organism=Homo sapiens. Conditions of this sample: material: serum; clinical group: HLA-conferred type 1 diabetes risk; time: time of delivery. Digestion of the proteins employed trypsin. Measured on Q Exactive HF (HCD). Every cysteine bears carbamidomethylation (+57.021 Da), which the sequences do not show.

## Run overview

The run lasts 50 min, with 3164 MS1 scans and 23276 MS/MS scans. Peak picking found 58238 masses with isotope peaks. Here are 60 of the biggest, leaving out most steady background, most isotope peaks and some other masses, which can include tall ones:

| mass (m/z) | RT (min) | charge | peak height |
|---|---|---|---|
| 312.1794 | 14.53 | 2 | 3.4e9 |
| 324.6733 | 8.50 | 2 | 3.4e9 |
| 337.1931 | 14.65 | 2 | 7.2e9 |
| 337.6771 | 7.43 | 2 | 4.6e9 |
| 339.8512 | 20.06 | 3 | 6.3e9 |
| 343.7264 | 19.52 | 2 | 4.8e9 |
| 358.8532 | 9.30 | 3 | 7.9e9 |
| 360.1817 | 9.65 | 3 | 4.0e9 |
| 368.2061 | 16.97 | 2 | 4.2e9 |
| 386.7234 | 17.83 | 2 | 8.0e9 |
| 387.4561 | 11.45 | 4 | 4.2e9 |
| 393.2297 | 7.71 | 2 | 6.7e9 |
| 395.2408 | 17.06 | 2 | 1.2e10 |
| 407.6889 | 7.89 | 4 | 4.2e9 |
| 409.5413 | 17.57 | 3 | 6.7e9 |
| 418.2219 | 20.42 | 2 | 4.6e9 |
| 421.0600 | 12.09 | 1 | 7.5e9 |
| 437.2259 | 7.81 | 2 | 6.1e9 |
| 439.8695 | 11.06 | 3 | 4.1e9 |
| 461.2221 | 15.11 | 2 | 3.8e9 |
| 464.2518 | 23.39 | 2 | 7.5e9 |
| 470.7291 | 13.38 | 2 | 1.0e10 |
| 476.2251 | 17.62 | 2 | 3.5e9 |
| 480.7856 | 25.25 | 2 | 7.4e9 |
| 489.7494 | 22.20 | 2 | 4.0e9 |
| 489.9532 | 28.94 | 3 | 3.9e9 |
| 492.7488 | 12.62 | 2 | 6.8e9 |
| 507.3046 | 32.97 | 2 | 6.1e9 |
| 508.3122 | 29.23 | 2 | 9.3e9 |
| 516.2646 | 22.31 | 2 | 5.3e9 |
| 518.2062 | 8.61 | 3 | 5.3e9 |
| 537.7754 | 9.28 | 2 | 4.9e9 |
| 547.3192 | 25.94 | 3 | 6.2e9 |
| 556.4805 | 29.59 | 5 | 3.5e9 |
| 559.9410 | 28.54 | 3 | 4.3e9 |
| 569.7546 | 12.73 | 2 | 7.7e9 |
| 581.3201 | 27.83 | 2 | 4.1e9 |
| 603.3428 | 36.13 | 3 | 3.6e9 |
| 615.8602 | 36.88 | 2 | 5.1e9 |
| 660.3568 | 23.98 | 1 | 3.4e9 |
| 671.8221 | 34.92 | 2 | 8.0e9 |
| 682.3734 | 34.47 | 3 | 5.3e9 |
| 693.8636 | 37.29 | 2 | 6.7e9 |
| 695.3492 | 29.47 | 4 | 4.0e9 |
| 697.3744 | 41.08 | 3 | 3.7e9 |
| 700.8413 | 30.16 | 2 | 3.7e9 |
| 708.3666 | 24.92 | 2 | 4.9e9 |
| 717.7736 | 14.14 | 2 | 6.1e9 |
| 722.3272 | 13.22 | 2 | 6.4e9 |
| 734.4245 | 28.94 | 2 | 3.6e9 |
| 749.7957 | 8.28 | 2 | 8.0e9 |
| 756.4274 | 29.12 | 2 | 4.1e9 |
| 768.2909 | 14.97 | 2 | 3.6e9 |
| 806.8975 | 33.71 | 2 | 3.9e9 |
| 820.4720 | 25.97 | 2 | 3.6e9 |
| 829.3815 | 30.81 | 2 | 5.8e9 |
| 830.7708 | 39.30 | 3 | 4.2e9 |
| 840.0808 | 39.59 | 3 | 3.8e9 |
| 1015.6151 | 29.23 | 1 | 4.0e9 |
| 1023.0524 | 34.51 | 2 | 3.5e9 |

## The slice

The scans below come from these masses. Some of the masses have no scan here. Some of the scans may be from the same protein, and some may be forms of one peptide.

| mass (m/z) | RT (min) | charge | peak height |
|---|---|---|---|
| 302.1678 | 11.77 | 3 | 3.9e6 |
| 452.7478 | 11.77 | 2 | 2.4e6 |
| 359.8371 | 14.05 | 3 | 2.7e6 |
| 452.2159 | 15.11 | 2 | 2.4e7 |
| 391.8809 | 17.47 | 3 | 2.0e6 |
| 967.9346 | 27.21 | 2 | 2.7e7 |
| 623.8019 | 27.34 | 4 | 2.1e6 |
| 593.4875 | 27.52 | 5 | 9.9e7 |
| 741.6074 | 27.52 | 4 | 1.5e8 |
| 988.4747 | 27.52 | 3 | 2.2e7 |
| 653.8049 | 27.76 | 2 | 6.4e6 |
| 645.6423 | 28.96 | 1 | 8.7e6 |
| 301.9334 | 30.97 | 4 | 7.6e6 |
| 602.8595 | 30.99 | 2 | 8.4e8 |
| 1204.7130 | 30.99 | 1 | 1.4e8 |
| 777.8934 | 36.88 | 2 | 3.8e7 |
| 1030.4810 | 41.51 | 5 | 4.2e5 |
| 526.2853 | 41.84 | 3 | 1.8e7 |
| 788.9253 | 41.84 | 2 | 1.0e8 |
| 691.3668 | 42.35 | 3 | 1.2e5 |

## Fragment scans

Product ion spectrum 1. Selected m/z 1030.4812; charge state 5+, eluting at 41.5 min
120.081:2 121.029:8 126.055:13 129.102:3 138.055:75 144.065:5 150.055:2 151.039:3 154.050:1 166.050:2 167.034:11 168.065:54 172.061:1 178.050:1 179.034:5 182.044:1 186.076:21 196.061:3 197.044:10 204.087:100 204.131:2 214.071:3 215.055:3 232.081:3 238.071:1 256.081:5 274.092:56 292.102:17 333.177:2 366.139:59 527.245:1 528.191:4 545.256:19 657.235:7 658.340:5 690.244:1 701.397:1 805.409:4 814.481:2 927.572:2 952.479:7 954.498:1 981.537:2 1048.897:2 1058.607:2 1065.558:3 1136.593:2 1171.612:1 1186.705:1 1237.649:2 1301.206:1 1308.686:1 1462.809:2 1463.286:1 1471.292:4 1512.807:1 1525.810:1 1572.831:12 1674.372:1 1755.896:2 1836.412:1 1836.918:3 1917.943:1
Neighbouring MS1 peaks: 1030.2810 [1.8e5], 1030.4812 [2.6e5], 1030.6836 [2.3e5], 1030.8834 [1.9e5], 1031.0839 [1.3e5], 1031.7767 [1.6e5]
Matched peaks:
y3 +EGK: 333.177
y5 +PD: 545.256
y6 +L: 658.340
y7 +F: 805.409
y8 +F: 952.479
y9 +I: 1065.558
y10 +A: 1136.593
y11 +T: 1237.649
y12 +A: 1308.686
y16: 1755.896
b6: 701.397
b7 +L: 814.481
b8 +L: 927.572
b9 +M: 1058.607
b10 +K: 1186.705
y1-H2O: 129.102
y5-H2O: 527.245
HexNAc fragment: 138.055
HexNAc fragment: 144.065
HexNAc-2H2O: 168.065
HexNAc-H2O: 186.076
HexNAc: 204.087
NeuAc-H2O: 274.092
NeuAc: 292.102
HexHexNAc: 366.139
Hex2HexNAc: 528.191
HexHexNAcNeuAc: 657.235
Y1^3+: 1048.897
Y0^2+: 1471.292
Y1^2+: 1572.831
Y2^2+: 1674.372
Y4^2+: 1836.412
Imm-F: 120.081
Y4^2+ M+1: 1836.918
Assignment: KLSSWVLLMKYLGN[Glycan:HexNAc4Hex5NeuAc2]ATAIFFLPDEGK via the M+2 peak, probability 90%

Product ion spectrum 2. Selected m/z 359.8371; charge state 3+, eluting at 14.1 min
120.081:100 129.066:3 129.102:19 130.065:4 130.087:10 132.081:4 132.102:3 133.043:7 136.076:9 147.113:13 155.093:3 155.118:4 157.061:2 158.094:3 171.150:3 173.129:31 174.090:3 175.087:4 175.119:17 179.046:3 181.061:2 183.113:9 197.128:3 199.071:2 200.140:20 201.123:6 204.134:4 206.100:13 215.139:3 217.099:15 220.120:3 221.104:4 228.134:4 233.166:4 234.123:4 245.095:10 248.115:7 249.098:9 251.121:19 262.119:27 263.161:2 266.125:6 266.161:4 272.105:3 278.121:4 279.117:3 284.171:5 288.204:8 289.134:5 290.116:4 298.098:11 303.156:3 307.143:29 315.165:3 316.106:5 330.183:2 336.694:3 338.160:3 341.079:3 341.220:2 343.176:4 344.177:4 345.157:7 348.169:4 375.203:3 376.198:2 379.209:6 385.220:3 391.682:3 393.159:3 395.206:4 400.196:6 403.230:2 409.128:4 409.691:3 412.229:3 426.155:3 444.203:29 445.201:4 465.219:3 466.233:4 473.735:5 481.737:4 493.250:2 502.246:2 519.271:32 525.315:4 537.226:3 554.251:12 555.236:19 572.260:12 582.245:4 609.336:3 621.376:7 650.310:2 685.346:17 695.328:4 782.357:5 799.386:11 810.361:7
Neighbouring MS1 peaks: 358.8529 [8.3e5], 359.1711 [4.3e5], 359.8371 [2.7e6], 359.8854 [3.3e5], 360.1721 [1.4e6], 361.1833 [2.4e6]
Matched peaks:
y1 +K: 147.113
y2 +C: 307.143
y3 +H: 444.203
y4 +Q: 572.260
y5 +I: 685.346
y5^2+: 343.176
y6 +N: 799.386
y6^2+: 400.196
y7^2+ +F: 473.735
b2 +MF: 279.117
b3 +N: 393.159
y1-H2O: 129.102
y1-NH3: 130.087
y2-H2O: 289.134
y2-NH3: 290.116
y4-H2O: 554.251
y4-NH3: 555.236
y4-NH3^2+: 278.121
y6-NH3: 782.357
y6-NH3^2+: 391.682
y7-NH3^2+: 465.219
a2: 251.121
internal-FNI: 375.203
internal-IQH: 379.209
internal-QHC: 426.155
internal-NIQH: 493.250
Imm-F: 120.081
Imm-C(cam): 133.043
Assignment: MFNIQHCK, probability 99%

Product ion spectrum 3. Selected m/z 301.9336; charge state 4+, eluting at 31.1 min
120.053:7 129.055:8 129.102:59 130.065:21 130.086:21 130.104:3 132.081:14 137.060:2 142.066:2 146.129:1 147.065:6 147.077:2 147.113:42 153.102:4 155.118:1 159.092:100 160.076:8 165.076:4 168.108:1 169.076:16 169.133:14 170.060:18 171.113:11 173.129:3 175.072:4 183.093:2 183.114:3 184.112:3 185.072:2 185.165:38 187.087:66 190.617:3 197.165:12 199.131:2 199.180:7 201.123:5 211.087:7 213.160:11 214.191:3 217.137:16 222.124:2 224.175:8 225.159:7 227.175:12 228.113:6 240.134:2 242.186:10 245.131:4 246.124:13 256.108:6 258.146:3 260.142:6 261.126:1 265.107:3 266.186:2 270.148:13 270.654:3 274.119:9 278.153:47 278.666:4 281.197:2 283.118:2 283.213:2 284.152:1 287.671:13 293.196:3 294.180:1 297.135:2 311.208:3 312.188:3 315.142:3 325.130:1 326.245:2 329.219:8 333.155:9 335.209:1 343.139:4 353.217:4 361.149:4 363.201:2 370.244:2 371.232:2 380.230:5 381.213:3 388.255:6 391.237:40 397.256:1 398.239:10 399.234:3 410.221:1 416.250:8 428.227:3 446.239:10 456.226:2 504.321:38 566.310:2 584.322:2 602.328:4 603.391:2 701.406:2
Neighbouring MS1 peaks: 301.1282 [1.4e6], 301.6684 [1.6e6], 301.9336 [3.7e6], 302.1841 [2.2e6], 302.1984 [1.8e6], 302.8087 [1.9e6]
Matched peaks:
y1 +K: 147.113
y2 +M: 278.153
y3 +L: 391.237
y4 +L: 504.321
y5 +V: 603.391
b2 +KL: 242.186
b3 +S: 329.219
b4 +S: 416.250
b5 +W: 602.328
y1-H2O: 129.102
y1-NH3: 130.086
y2-H2O: 260.142
y2-NH3: 261.126
b2-H2O: 224.175
b2-NH3: 225.159
b3-H2O: 311.208
b3-NH3: 312.188
b4-H2O: 398.239
b5-H2O: 584.322
b7-NH3^2+: 399.234
a2: 214.191
a4: 388.255
internal-VLL: 326.245
internal-SSW-H2O: 343.139
internal-SSW: 361.149
Imm-W: 159.092
y1-H2O M+1: 130.104
Assignment: KLSSWVLLMK, probability 99%

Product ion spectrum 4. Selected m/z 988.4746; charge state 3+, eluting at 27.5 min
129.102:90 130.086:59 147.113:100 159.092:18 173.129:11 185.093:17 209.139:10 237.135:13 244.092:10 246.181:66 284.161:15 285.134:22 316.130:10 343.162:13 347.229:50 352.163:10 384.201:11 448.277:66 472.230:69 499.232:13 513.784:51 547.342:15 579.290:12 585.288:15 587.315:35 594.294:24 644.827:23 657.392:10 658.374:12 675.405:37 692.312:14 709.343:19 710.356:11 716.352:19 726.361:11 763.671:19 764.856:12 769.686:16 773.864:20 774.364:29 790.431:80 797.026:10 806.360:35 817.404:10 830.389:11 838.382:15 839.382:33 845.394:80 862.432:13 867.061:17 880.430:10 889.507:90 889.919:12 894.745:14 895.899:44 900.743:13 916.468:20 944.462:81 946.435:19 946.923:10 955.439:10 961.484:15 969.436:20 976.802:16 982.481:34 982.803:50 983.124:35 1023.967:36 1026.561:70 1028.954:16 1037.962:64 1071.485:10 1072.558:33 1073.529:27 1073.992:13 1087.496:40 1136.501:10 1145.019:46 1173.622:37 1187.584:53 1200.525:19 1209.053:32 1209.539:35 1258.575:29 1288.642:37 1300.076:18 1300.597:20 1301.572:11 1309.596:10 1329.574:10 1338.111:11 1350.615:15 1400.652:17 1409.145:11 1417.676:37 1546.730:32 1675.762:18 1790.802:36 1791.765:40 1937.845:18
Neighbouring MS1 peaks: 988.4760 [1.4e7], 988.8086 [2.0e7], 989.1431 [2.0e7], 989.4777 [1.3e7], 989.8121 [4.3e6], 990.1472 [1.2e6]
Matched peaks:
y1 +K: 147.113
y2 +V: 246.181
y3 +T: 347.229
y4 +T: 448.277
y5 +V: 547.342
y6 +Q: 675.405
y7 +D: 790.431
y8 +V: 889.507
y9 +H: 1026.561
y9^2+: 513.784
y10 +F: 1173.622
y10^2+: 587.315
y16^2+: 946.435
b2 +WE: 316.130
b3 +R: 472.230
b5 +PF: 716.352
b6 +E: 845.394
b7 +V: 944.462
b8 +K: 1072.558
b9 +D: 1187.584
b9^2+: 594.294
b10 +T: 1288.642
b10^2+: 644.827
b11 +E: 1417.676
b11^2+: 709.343
b12 +E: 1546.730
b12^2+: 773.864
b13 +E: 1675.762
b13^2+: 838.382
b14 +D: 1790.802
b14^2+: 895.899
b15 +F: 1937.845
b15^2+: 969.436
b16^2+ +H: 1037.962
b17^2+ +V: 1087.496
b18^2+ +D: 1145.019
b20^2+ +QV: 1258.575
b23^2+ +TTV: 1409.145
y1-H2O: 129.102
y1-NH3: 130.086
y6-H2O: 657.392
y6-NH3: 658.374
b9-H2O^2+: 585.288
b11-NH3: 1400.652
b12-H2O^2+: 764.856
b16-H2O^2+: 1028.954
b18-NH3^2+: 1136.501
b19-NH3^2+: 1200.525
b21-NH3^2+: 1300.597
b22-H2O^2+: 1350.615
a6: 817.404
a7: 916.468
precursor-H2O^3+: 982.481
precursor-NH3^3+: 982.803
internal-HV-CO: 209.139
internal-HV: 237.135
internal-DQ: 244.092
internal-FH: 285.134
internal-VDQ: 343.162
internal-HVD: 352.163
internal-FHV: 384.201
internal-DFHV: 499.232
Imm-W: 159.092
b12^2+ M+1: 774.364
Assignment: WERPFEVKDTEEEDFHVDQVTTVK, probability 99%

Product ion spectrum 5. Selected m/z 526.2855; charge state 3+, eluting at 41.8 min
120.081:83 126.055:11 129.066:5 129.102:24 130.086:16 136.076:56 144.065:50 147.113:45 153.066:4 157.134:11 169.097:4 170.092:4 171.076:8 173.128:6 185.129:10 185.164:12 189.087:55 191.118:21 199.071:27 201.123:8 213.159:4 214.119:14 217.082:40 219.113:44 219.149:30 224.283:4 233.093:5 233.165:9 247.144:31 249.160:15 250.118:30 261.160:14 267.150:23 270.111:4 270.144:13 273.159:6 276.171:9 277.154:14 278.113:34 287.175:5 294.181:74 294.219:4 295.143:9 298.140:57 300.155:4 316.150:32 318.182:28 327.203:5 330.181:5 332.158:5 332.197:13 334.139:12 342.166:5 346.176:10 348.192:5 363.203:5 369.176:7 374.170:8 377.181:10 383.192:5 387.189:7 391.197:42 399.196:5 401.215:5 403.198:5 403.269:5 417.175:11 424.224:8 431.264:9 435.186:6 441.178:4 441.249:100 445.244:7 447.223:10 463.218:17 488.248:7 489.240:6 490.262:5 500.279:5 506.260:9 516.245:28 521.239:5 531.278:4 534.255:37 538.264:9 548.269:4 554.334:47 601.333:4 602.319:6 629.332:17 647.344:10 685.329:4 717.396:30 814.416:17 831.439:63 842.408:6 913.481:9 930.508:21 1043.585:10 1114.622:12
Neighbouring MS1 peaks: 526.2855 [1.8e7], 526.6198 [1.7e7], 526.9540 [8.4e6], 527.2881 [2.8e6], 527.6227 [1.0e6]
Matched peaks:
y1 +K: 147.113
y2 +F: 294.181
y3 +F: 441.249
y4 +I: 554.334
y5 +Y: 717.396
y6 +N: 831.439
y7 +V: 930.508
y8 +L: 1043.585
y9 +A: 1114.622
b2 +DT: 217.082
b3 +V: 316.150
b4 +F: 463.218
b5 +A: 534.255
b6 +L: 647.344
y1-H2O: 129.102
y1-NH3: 130.086
y2-H2O: 276.171
y2-NH3: 277.154
y3-NH3: 424.224
y6-NH3: 814.416
y7-NH3: 913.481
b2-H2O: 199.071
b3-H2O: 298.140
b5-H2O: 516.245
b6-H2O: 629.332
a2: 189.087
a5: 506.260
internal-AL-CO: 157.134
internal-TV-CO: 173.128
internal-AL: 185.129
internal-LV-CO: 185.164
internal-FA-CO: 191.118
internal-TV: 201.123
internal-LV: 213.159
internal-VN: 214.119
internal-FA: 219.113
internal-VF-CO: 219.149
internal-IF-CO: 233.165
internal-VF: 247.144
internal-NY-CO: 250.118
internal-IF: 261.160
internal-FF-CO: 267.150
internal-NY: 278.113
internal-FF: 295.143
internal-VFA: 318.182
internal-LVN: 327.203
internal-TVF-H2O: 330.181
internal-FAL: 332.197
internal-TVF: 348.192
internal-VNY: 377.181
internal-NYI: 391.197
internal-VFAL: 431.264
internal-LVNY: 490.262
internal-NYIF: 538.264
Imm-F: 120.081
Imm-Y: 136.076
Assignment: DTVFALVNYIFFK, probability 99%

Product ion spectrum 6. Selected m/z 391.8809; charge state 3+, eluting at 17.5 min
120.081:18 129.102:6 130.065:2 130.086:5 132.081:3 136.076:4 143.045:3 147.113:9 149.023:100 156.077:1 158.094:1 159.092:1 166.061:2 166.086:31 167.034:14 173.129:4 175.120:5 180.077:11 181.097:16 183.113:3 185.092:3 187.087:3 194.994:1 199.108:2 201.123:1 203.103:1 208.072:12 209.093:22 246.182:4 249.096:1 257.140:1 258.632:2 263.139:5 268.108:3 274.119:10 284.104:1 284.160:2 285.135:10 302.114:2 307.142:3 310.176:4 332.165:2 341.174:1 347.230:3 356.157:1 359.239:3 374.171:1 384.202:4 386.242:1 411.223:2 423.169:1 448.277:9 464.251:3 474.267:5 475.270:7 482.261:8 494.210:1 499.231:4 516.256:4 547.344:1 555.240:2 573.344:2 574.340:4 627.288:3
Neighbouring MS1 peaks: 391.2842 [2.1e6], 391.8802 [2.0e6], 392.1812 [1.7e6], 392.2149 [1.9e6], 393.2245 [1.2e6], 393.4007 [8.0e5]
Relative to scan 4, this peptide measures about 1789.78 Da lighter. The peaks in common include scan 4's y1, y2, y3, y4 and y5.
Matched peaks:
y1 +K: 147.113
y2 +V: 246.182
y3 +T: 347.230
y4 +T: 448.277
y5 +V: 547.344
b2 +FH: 285.135
b3 +V: 384.202
b4 +D: 499.231
b5 +Q: 627.288
y1-H2O: 129.102
y1-NH3: 130.086
a2: 257.140
Imm-F: 120.081
Assignment: FHVDQVTTVK, probability 99%

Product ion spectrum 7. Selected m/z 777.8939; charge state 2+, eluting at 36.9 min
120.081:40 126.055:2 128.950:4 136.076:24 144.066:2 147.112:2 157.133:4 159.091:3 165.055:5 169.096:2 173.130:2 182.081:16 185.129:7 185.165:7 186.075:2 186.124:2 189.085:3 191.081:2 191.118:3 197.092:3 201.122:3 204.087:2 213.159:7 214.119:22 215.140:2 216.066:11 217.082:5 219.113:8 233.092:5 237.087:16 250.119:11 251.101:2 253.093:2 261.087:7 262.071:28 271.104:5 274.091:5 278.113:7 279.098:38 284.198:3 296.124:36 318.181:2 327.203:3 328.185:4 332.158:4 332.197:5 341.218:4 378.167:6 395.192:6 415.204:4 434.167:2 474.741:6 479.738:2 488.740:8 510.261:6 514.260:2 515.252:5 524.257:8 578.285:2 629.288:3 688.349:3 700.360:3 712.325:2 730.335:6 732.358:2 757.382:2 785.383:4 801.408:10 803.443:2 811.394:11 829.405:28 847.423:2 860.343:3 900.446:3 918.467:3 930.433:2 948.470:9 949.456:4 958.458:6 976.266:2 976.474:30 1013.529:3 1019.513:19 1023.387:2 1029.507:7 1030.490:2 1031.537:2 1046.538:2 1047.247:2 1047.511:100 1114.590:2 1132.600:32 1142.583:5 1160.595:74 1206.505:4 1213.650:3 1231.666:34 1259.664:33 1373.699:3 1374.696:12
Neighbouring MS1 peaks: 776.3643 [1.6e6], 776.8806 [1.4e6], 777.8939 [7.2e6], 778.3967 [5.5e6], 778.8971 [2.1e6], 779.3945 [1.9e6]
Matched peaks:
y1 +Y: 182.081
y2 +N: 296.124
y3 +V: 395.192
b4: 514.260
b5 +D: 629.288
b6 +T: 730.335
b7 +V: 829.405
b7^2+: 415.204
b8 +F: 976.474
b8^2+: 488.740
b9 +A: 1047.511
b9^2+: 524.257
b10 +L: 1160.595
b11 +V: 1259.664
b12 +N: 1373.699
y2-H2O: 278.113
y2-NH3: 279.098
y3-NH3: 378.167
b6-H2O: 712.325
b7-H2O: 811.394
b8-H2O: 958.458
b8-H2O^2+: 479.738
b9-H2O: 1029.507
b9-NH3: 1030.490
b9-H2O^2+: 515.252
b10-H2O: 1142.583
a2: 215.140
a7: 801.408
a9: 1019.513
a10: 1132.600
a11: 1231.666
internal-AL-CO: 157.133
internal-TV-CO: 173.130
internal-AL: 185.129
internal-LV-CO: 185.165
internal-VN-CO: 186.124
internal-DT-CO: 189.085
internal-FA-CO: 191.118
internal-TV: 201.122
internal-LV: 213.159
internal-VN: 214.119
internal-DT: 217.082
internal-FA: 219.113
internal-ALV: 284.198
internal-VFA: 318.181
internal-LVN: 327.203
internal-FAL: 332.197
Imm-F: 120.081
Imm-Y: 136.076
Assignment: ELDRDTVFALVNY, probability 99%

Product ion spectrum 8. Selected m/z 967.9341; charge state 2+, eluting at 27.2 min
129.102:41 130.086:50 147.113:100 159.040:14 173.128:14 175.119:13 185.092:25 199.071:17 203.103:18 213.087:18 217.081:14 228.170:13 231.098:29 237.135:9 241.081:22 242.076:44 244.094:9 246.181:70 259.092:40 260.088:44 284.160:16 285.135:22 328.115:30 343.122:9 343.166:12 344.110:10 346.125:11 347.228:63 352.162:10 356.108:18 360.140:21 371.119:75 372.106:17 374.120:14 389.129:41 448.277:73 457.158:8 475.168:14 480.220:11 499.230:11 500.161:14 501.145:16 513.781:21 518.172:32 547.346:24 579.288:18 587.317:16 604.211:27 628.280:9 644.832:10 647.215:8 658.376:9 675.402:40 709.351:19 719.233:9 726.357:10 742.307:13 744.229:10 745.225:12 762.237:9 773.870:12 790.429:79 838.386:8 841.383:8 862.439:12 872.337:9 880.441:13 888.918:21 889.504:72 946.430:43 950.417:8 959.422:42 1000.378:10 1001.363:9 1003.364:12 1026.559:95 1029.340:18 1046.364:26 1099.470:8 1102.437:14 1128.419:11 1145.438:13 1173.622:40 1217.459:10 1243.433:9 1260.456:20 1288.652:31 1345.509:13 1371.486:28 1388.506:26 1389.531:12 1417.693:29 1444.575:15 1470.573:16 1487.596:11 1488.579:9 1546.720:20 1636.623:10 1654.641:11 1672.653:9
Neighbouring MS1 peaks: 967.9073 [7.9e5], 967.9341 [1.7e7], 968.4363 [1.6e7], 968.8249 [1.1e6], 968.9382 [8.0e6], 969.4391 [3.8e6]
Against scan 6, this peptide measures about 761.23 Da heavier. Recurring here: scan 6's y1, y2, y3, y4 and y5. Moved by the same mass: scan 6's b2 to 1046.364 (b8 here), b3 to 1145.438 (b9 here), b4 to 1260.456 (b10 here).
Matched peaks:
y1 +K: 147.113
y2 +V: 246.181
y3 +T: 347.228
y4 +T: 448.277
y5 +V: 547.346
y6 +Q: 675.402
y7 +D: 790.429
y8 +V: 889.504
y9 +H: 1026.559
y9^2+: 513.781
y10 +F: 1173.622
y10^2+: 587.317
y11 +D: 1288.652
y11^2+: 644.832
y12 +E: 1417.693
y12^2+: 709.351
y13^2+ +E: 773.870
y14^2+ +E: 838.386
y15^2+ +T: 888.918
b1 +[Carbamyl]-D: 159.040
b2 +T: 260.088
b3 +E: 389.129
b4 +E: 518.172
b5 +E: 647.215
b6 +D: 762.237
b8 +FH: 1046.364
b9 +V: 1145.438
b10 +D: 1260.456
b12 +QV: 1487.596
y1-H2O: 129.102
y1-NH3: 130.086
y2-H2O: 228.170
y6-NH3: 658.376
b2-H2O: 242.076
b3-H2O: 371.119
b4-H2O: 500.161
b6-H2O: 744.229
b11-NH3: 1371.486
b12-NH3: 1470.573
b14-NH3: 1672.653
precursor-NH3^2+: 959.422
internal-TT-H2O: 185.092
internal-TT: 203.103
internal-TE-H2O: 213.087
internal-TE: 231.098
internal-HV: 237.135
internal-EE-H2O: 241.081
internal-DQ: 244.094
internal-EE: 259.092
internal-FH: 285.135
internal-HVD: 352.162
internal-EED-H2O: 356.108
internal-TEE: 360.140
internal-EED: 374.120
internal-HVDQ: 480.220
internal-DFHV: 499.230
Assignment: [Carbamyl]-DTEEEDFHVDQVTTVK, probability 60%

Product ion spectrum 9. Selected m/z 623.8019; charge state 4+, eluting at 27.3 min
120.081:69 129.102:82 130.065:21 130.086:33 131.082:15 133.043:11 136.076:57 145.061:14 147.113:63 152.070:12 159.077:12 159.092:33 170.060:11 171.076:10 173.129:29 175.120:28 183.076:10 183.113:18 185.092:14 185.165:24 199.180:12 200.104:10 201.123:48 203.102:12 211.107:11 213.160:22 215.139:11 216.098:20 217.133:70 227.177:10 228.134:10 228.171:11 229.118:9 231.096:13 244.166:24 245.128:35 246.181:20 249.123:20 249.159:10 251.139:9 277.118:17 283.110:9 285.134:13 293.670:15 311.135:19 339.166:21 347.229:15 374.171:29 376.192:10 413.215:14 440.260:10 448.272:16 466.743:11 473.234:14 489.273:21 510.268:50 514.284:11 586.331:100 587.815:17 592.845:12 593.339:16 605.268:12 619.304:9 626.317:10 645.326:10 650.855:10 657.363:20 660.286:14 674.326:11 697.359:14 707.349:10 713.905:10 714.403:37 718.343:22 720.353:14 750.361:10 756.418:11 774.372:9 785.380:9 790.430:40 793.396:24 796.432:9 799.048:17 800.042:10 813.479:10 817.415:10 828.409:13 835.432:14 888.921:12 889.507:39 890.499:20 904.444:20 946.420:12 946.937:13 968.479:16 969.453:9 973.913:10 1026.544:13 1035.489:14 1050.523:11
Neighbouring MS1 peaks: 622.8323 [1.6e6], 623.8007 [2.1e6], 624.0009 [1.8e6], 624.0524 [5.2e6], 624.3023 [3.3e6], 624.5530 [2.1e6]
Compared with scan 4, the neutral mass is about 471.22 Da lighter. Recurring here: scan 4's y1, y2, y3, y4, y7, y8, y9 and y16^2+. Moved by the same mass, divided by the ion's charge: scan 4's b5 to 245.128 (b2 here), b6 to 374.171 (b3 here), b7 to 473.234 (b4 here), b10 to 817.415 (b7 here), b14^2+ to 660.286 (b11^2+ here).
Matched peaks:
y1 +K: 147.113
y2 +V: 246.181
y3 +T: 347.229
y4 +T: 448.272
y7 +DQV: 790.430
y8 +V: 889.507
y9 +H: 1026.544
y15^2+: 888.921
y16^2+ +D: 946.420
y20^3+: 799.048
b2 +PF: 245.128
b3 +E: 374.171
b4 +V: 473.234
b7 +KDT: 817.415
b11^2+: 660.286
y1-H2O: 129.102
y1-NH3: 130.086
y2-H2O: 228.171
a2: 217.133
precursor-H2O^4+: 619.304
Imm-F: 120.081
Assignment: PFEVKDTEEEDFHVDQVTTVK, probability 99%

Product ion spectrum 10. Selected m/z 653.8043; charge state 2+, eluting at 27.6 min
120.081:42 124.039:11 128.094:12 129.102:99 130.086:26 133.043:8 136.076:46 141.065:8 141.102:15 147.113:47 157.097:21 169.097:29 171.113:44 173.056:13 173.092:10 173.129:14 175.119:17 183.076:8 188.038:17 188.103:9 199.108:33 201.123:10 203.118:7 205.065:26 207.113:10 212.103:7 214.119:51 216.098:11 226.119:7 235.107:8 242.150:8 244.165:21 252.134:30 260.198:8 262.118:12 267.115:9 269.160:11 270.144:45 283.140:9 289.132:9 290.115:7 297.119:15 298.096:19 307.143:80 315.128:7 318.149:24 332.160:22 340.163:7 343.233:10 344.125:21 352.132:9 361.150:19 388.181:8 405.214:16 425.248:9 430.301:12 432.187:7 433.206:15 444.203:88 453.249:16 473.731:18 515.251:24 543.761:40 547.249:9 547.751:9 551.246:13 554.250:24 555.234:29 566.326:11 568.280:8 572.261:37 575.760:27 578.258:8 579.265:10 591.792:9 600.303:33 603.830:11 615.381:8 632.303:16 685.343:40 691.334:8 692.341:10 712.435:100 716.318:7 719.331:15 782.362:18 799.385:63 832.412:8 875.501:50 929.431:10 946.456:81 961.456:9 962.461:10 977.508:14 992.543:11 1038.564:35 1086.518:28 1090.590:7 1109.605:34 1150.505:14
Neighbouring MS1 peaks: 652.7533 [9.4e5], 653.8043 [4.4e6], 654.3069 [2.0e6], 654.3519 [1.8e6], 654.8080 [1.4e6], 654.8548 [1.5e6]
Relative to scan 2, the neutral mass is about 229.10 Da heavier. Recurring here: that scan's y1, y2, y3, y4, y5, y6 and y7^2+.
Matched peaks:
y1 +K: 147.113
y2 +C: 307.143
y3 +H: 444.203
y4 +Q: 572.261
y5 +I: 685.343
y6 +N: 799.385
y7 +F: 946.456
y7^2+: 473.731
y8^2+ +M[Oxidation]: 547.249
y9 +G: 1150.505
y9^2+: 575.760
b1 +[Carbamyl]-L: 157.097
b2 +G: 214.119
b3 +M[Oxidation]: 361.150
y1-NH3: 130.086
y2-H2O: 289.132
y2-NH3: 290.115
y4-H2O: 554.250
y4-NH3: 555.234
y6-NH3: 782.362
y7-NH3: 929.431
y8-CH4SO^2+: 515.251
y9-CH4SO: 1086.518
y9-CH4SO^2+: 543.761
a1: 129.102
internal-GM[Oxidation]F: 352.132
Imm-F: 120.081
Imm-C(cam): 133.043
y8^2+ M+1: 547.751
Assignment: [Carbamyl]-LGM[Oxidation]FNIQHCK, probability 90%

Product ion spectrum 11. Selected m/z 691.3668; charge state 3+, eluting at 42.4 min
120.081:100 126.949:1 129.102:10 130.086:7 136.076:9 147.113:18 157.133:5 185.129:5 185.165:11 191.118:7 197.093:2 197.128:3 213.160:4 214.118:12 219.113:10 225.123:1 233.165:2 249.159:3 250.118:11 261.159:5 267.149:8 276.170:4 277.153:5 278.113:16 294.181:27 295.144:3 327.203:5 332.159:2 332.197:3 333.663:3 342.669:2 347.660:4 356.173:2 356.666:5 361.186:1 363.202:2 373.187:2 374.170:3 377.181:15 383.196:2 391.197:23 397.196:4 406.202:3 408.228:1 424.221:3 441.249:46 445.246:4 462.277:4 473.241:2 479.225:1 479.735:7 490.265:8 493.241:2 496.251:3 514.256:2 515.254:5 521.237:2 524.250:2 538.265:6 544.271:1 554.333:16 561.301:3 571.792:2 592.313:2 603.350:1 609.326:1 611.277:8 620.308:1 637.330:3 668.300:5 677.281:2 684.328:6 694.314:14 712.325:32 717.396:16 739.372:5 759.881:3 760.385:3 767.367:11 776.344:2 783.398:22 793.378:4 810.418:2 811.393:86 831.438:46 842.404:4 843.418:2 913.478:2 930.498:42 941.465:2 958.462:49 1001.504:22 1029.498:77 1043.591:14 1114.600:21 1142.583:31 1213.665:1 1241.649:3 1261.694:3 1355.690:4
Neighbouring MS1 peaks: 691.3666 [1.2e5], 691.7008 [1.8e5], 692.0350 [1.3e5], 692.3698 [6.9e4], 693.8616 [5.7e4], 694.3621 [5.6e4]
Compared with scan 5, this peptide measures about 495.24 Da heavier. Shared peaks include that scan's y1, y2, y3, y4, y5, y6, y7 and y8. Moved by the same mass: that scan's b2 to 712.325 (b6 here), b3 to 811.393 (b7 here), b4 to 958.462 (b8 here), b5 to 1029.498 (b9 here), b6 to 1142.583 (b10 here).
Matched peaks:
y1 +K: 147.113
y2 +F: 294.181
y3 +F: 441.249
y4 +I: 554.333
y5 +Y: 717.396
y6 +N: 831.438
y7 +V: 930.498
y8 +L: 1043.591
y10 +FA: 1261.694
b2 +[Glu->pyro-Glu]-EL: 225.123
b4 +DR: 496.251
b5 +D: 611.277
b6 +T: 712.325
b6^2+: 356.666
b7 +V: 811.393
b7^2+: 406.202
b8 +F: 958.462
b8^2+: 479.735
b9 +A: 1029.498
b9^2+: 515.254
b10 +L: 1142.583
b10^2+: 571.792
b11 +V: 1241.649
b12 +N: 1355.690
b13^2+ +Y: 759.881
y1-H2O: 129.102
y1-NH3: 130.086
y2-H2O: 276.170
y2-NH3: 277.153
y3-NH3: 424.221
y7-NH3: 913.478
b4-NH3: 479.225
b6-H2O: 694.314
b6-H2O^2+: 347.660
b7-H2O: 793.378
b7-H2O^2+: 397.196
a2: 197.128
a6: 684.328
a7: 783.398
a9: 1001.504
internal-AL-CO: 157.133
internal-AL: 185.129
internal-LV-CO: 185.165
internal-FA-CO: 191.118
internal-LV: 213.160
internal-VN: 214.118
internal-FA: 219.113
internal-IF-CO: 233.165
internal-NY-CO: 250.118
internal-IF: 261.159
internal-FF-CO: 267.149
internal-NY: 278.113
internal-FF: 295.144
internal-LVN: 327.203
internal-FAL: 332.197
internal-VNY: 377.181
internal-NYI: 391.197
internal-IFF: 408.228
internal-LVNY: 490.265
internal-NYIF: 538.265
Imm-F: 120.081
Imm-Y: 136.076
b13^2+ M+1: 760.385
Assignment: [Glu->pyro-Glu]-ELDRDTVFALVNYIFFK, probability 65%

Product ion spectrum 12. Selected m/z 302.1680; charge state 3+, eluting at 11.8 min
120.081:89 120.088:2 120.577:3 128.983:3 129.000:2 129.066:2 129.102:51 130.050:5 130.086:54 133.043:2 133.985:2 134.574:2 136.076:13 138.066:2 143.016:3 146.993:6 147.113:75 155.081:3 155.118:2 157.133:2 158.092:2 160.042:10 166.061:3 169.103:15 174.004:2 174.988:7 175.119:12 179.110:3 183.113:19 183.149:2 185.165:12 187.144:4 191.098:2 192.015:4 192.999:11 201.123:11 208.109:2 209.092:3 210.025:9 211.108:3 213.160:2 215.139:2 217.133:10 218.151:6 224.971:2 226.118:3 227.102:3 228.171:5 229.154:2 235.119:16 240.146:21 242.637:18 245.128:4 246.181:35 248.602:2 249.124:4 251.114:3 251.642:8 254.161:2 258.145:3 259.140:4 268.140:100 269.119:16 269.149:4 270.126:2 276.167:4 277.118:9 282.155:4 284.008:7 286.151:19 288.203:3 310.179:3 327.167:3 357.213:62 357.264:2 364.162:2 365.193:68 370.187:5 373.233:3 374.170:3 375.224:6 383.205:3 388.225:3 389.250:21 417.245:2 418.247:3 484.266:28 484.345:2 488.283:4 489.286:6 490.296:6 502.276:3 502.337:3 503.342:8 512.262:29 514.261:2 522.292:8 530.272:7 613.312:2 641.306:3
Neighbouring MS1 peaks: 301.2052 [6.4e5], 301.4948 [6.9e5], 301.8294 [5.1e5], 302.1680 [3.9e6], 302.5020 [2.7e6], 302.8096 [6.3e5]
Matched peaks:
y1 +K: 147.113
y2 +V: 246.181
y3 +E: 375.224
y4 +F: 522.292
y5^2+ +P: 310.179
y6^2+ +R: 388.225
b2 +ER: 286.151
b3 +P: 383.205
b4 +F: 530.272
y1-H2O: 129.102
y1-NH3: 130.086
y2-H2O: 228.171
y2-NH3: 229.154
y3-H2O: 357.213
y3-H2O^2+: 179.110
b2-H2O: 268.140
b2-H2O^2+: 134.574
b3-H2O: 365.193
b4-H2O: 512.262
b5-H2O: 641.306
a4: 502.276
internal-PF-CO: 217.133
internal-PF: 245.128
internal-FE-CO: 249.124
internal-RP: 254.161
internal-FE: 277.118
internal-PFE: 374.170
Imm-F: 120.081
Assignment: ERPFEVK, probability 99%

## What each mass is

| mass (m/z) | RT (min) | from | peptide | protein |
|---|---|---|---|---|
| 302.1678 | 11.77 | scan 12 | ERPFEVK | SERPINA1 |
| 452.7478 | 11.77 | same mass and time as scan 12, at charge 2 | ERPFEVK | SERPINA1 |
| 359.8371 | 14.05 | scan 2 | MFNIQHCK | SERPINA1 |
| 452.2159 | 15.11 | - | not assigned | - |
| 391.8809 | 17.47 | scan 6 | FHVDQVTTVK | SERPINA1 |
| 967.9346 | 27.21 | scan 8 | [Carbamyl]-DTEEEDFHVDQVTTVK (uncertain) | SERPINA1, if the peptide is right |
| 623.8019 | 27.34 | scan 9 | PFEVKDTEEEDFHVDQVTTVK | SERPINA1 |
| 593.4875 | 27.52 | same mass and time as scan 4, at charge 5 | WERPFEVKDTEEEDFHVDQVTTVK | SERPINA1 |
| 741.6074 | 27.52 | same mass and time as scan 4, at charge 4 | WERPFEVKDTEEEDFHVDQVTTVK | SERPINA1 |
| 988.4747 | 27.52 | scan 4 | WERPFEVKDTEEEDFHVDQVTTVK | SERPINA1 |
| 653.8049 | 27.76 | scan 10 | [Carbamyl]-LGM[Oxidation]FNIQHCK | SERPINA1 |
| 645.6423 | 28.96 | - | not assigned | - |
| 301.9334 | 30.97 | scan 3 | KLSSWVLLMK | SERPINA1 |
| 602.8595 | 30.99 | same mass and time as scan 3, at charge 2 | KLSSWVLLMK | SERPINA1 |
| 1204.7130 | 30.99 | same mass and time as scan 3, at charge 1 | KLSSWVLLMK | SERPINA1 |
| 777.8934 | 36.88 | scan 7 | ELDRDTVFALVNY | SERPINA1 |
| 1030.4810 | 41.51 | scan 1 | KLSSWVLLMKYLGN[Glycan:HexNAc4Hex5NeuAc2]ATAIFFLPDEGK via the M+2 peak | SERPINA1 |
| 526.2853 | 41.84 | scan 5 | DTVFALVNYIFFK | SERPINA1 |
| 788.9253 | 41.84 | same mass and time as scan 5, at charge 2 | DTVFALVNYIFFK | SERPINA1 |
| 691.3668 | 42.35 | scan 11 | [Glu->pyro-Glu]-ELDRDTVFALVNYIFFK (uncertain) | SERPINA1, if the peptide is right |

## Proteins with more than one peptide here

- Scans 1, 2, 3, 4, 5, 6, 7, 9, 10 and 12: 10 peptides of Alpha-1-antitrypsin (SERPINA1, P01009). These scans cover residues 199-215, 218-241 and 248-283 of its 418 residues. Scans 8 and 11 may belong here too.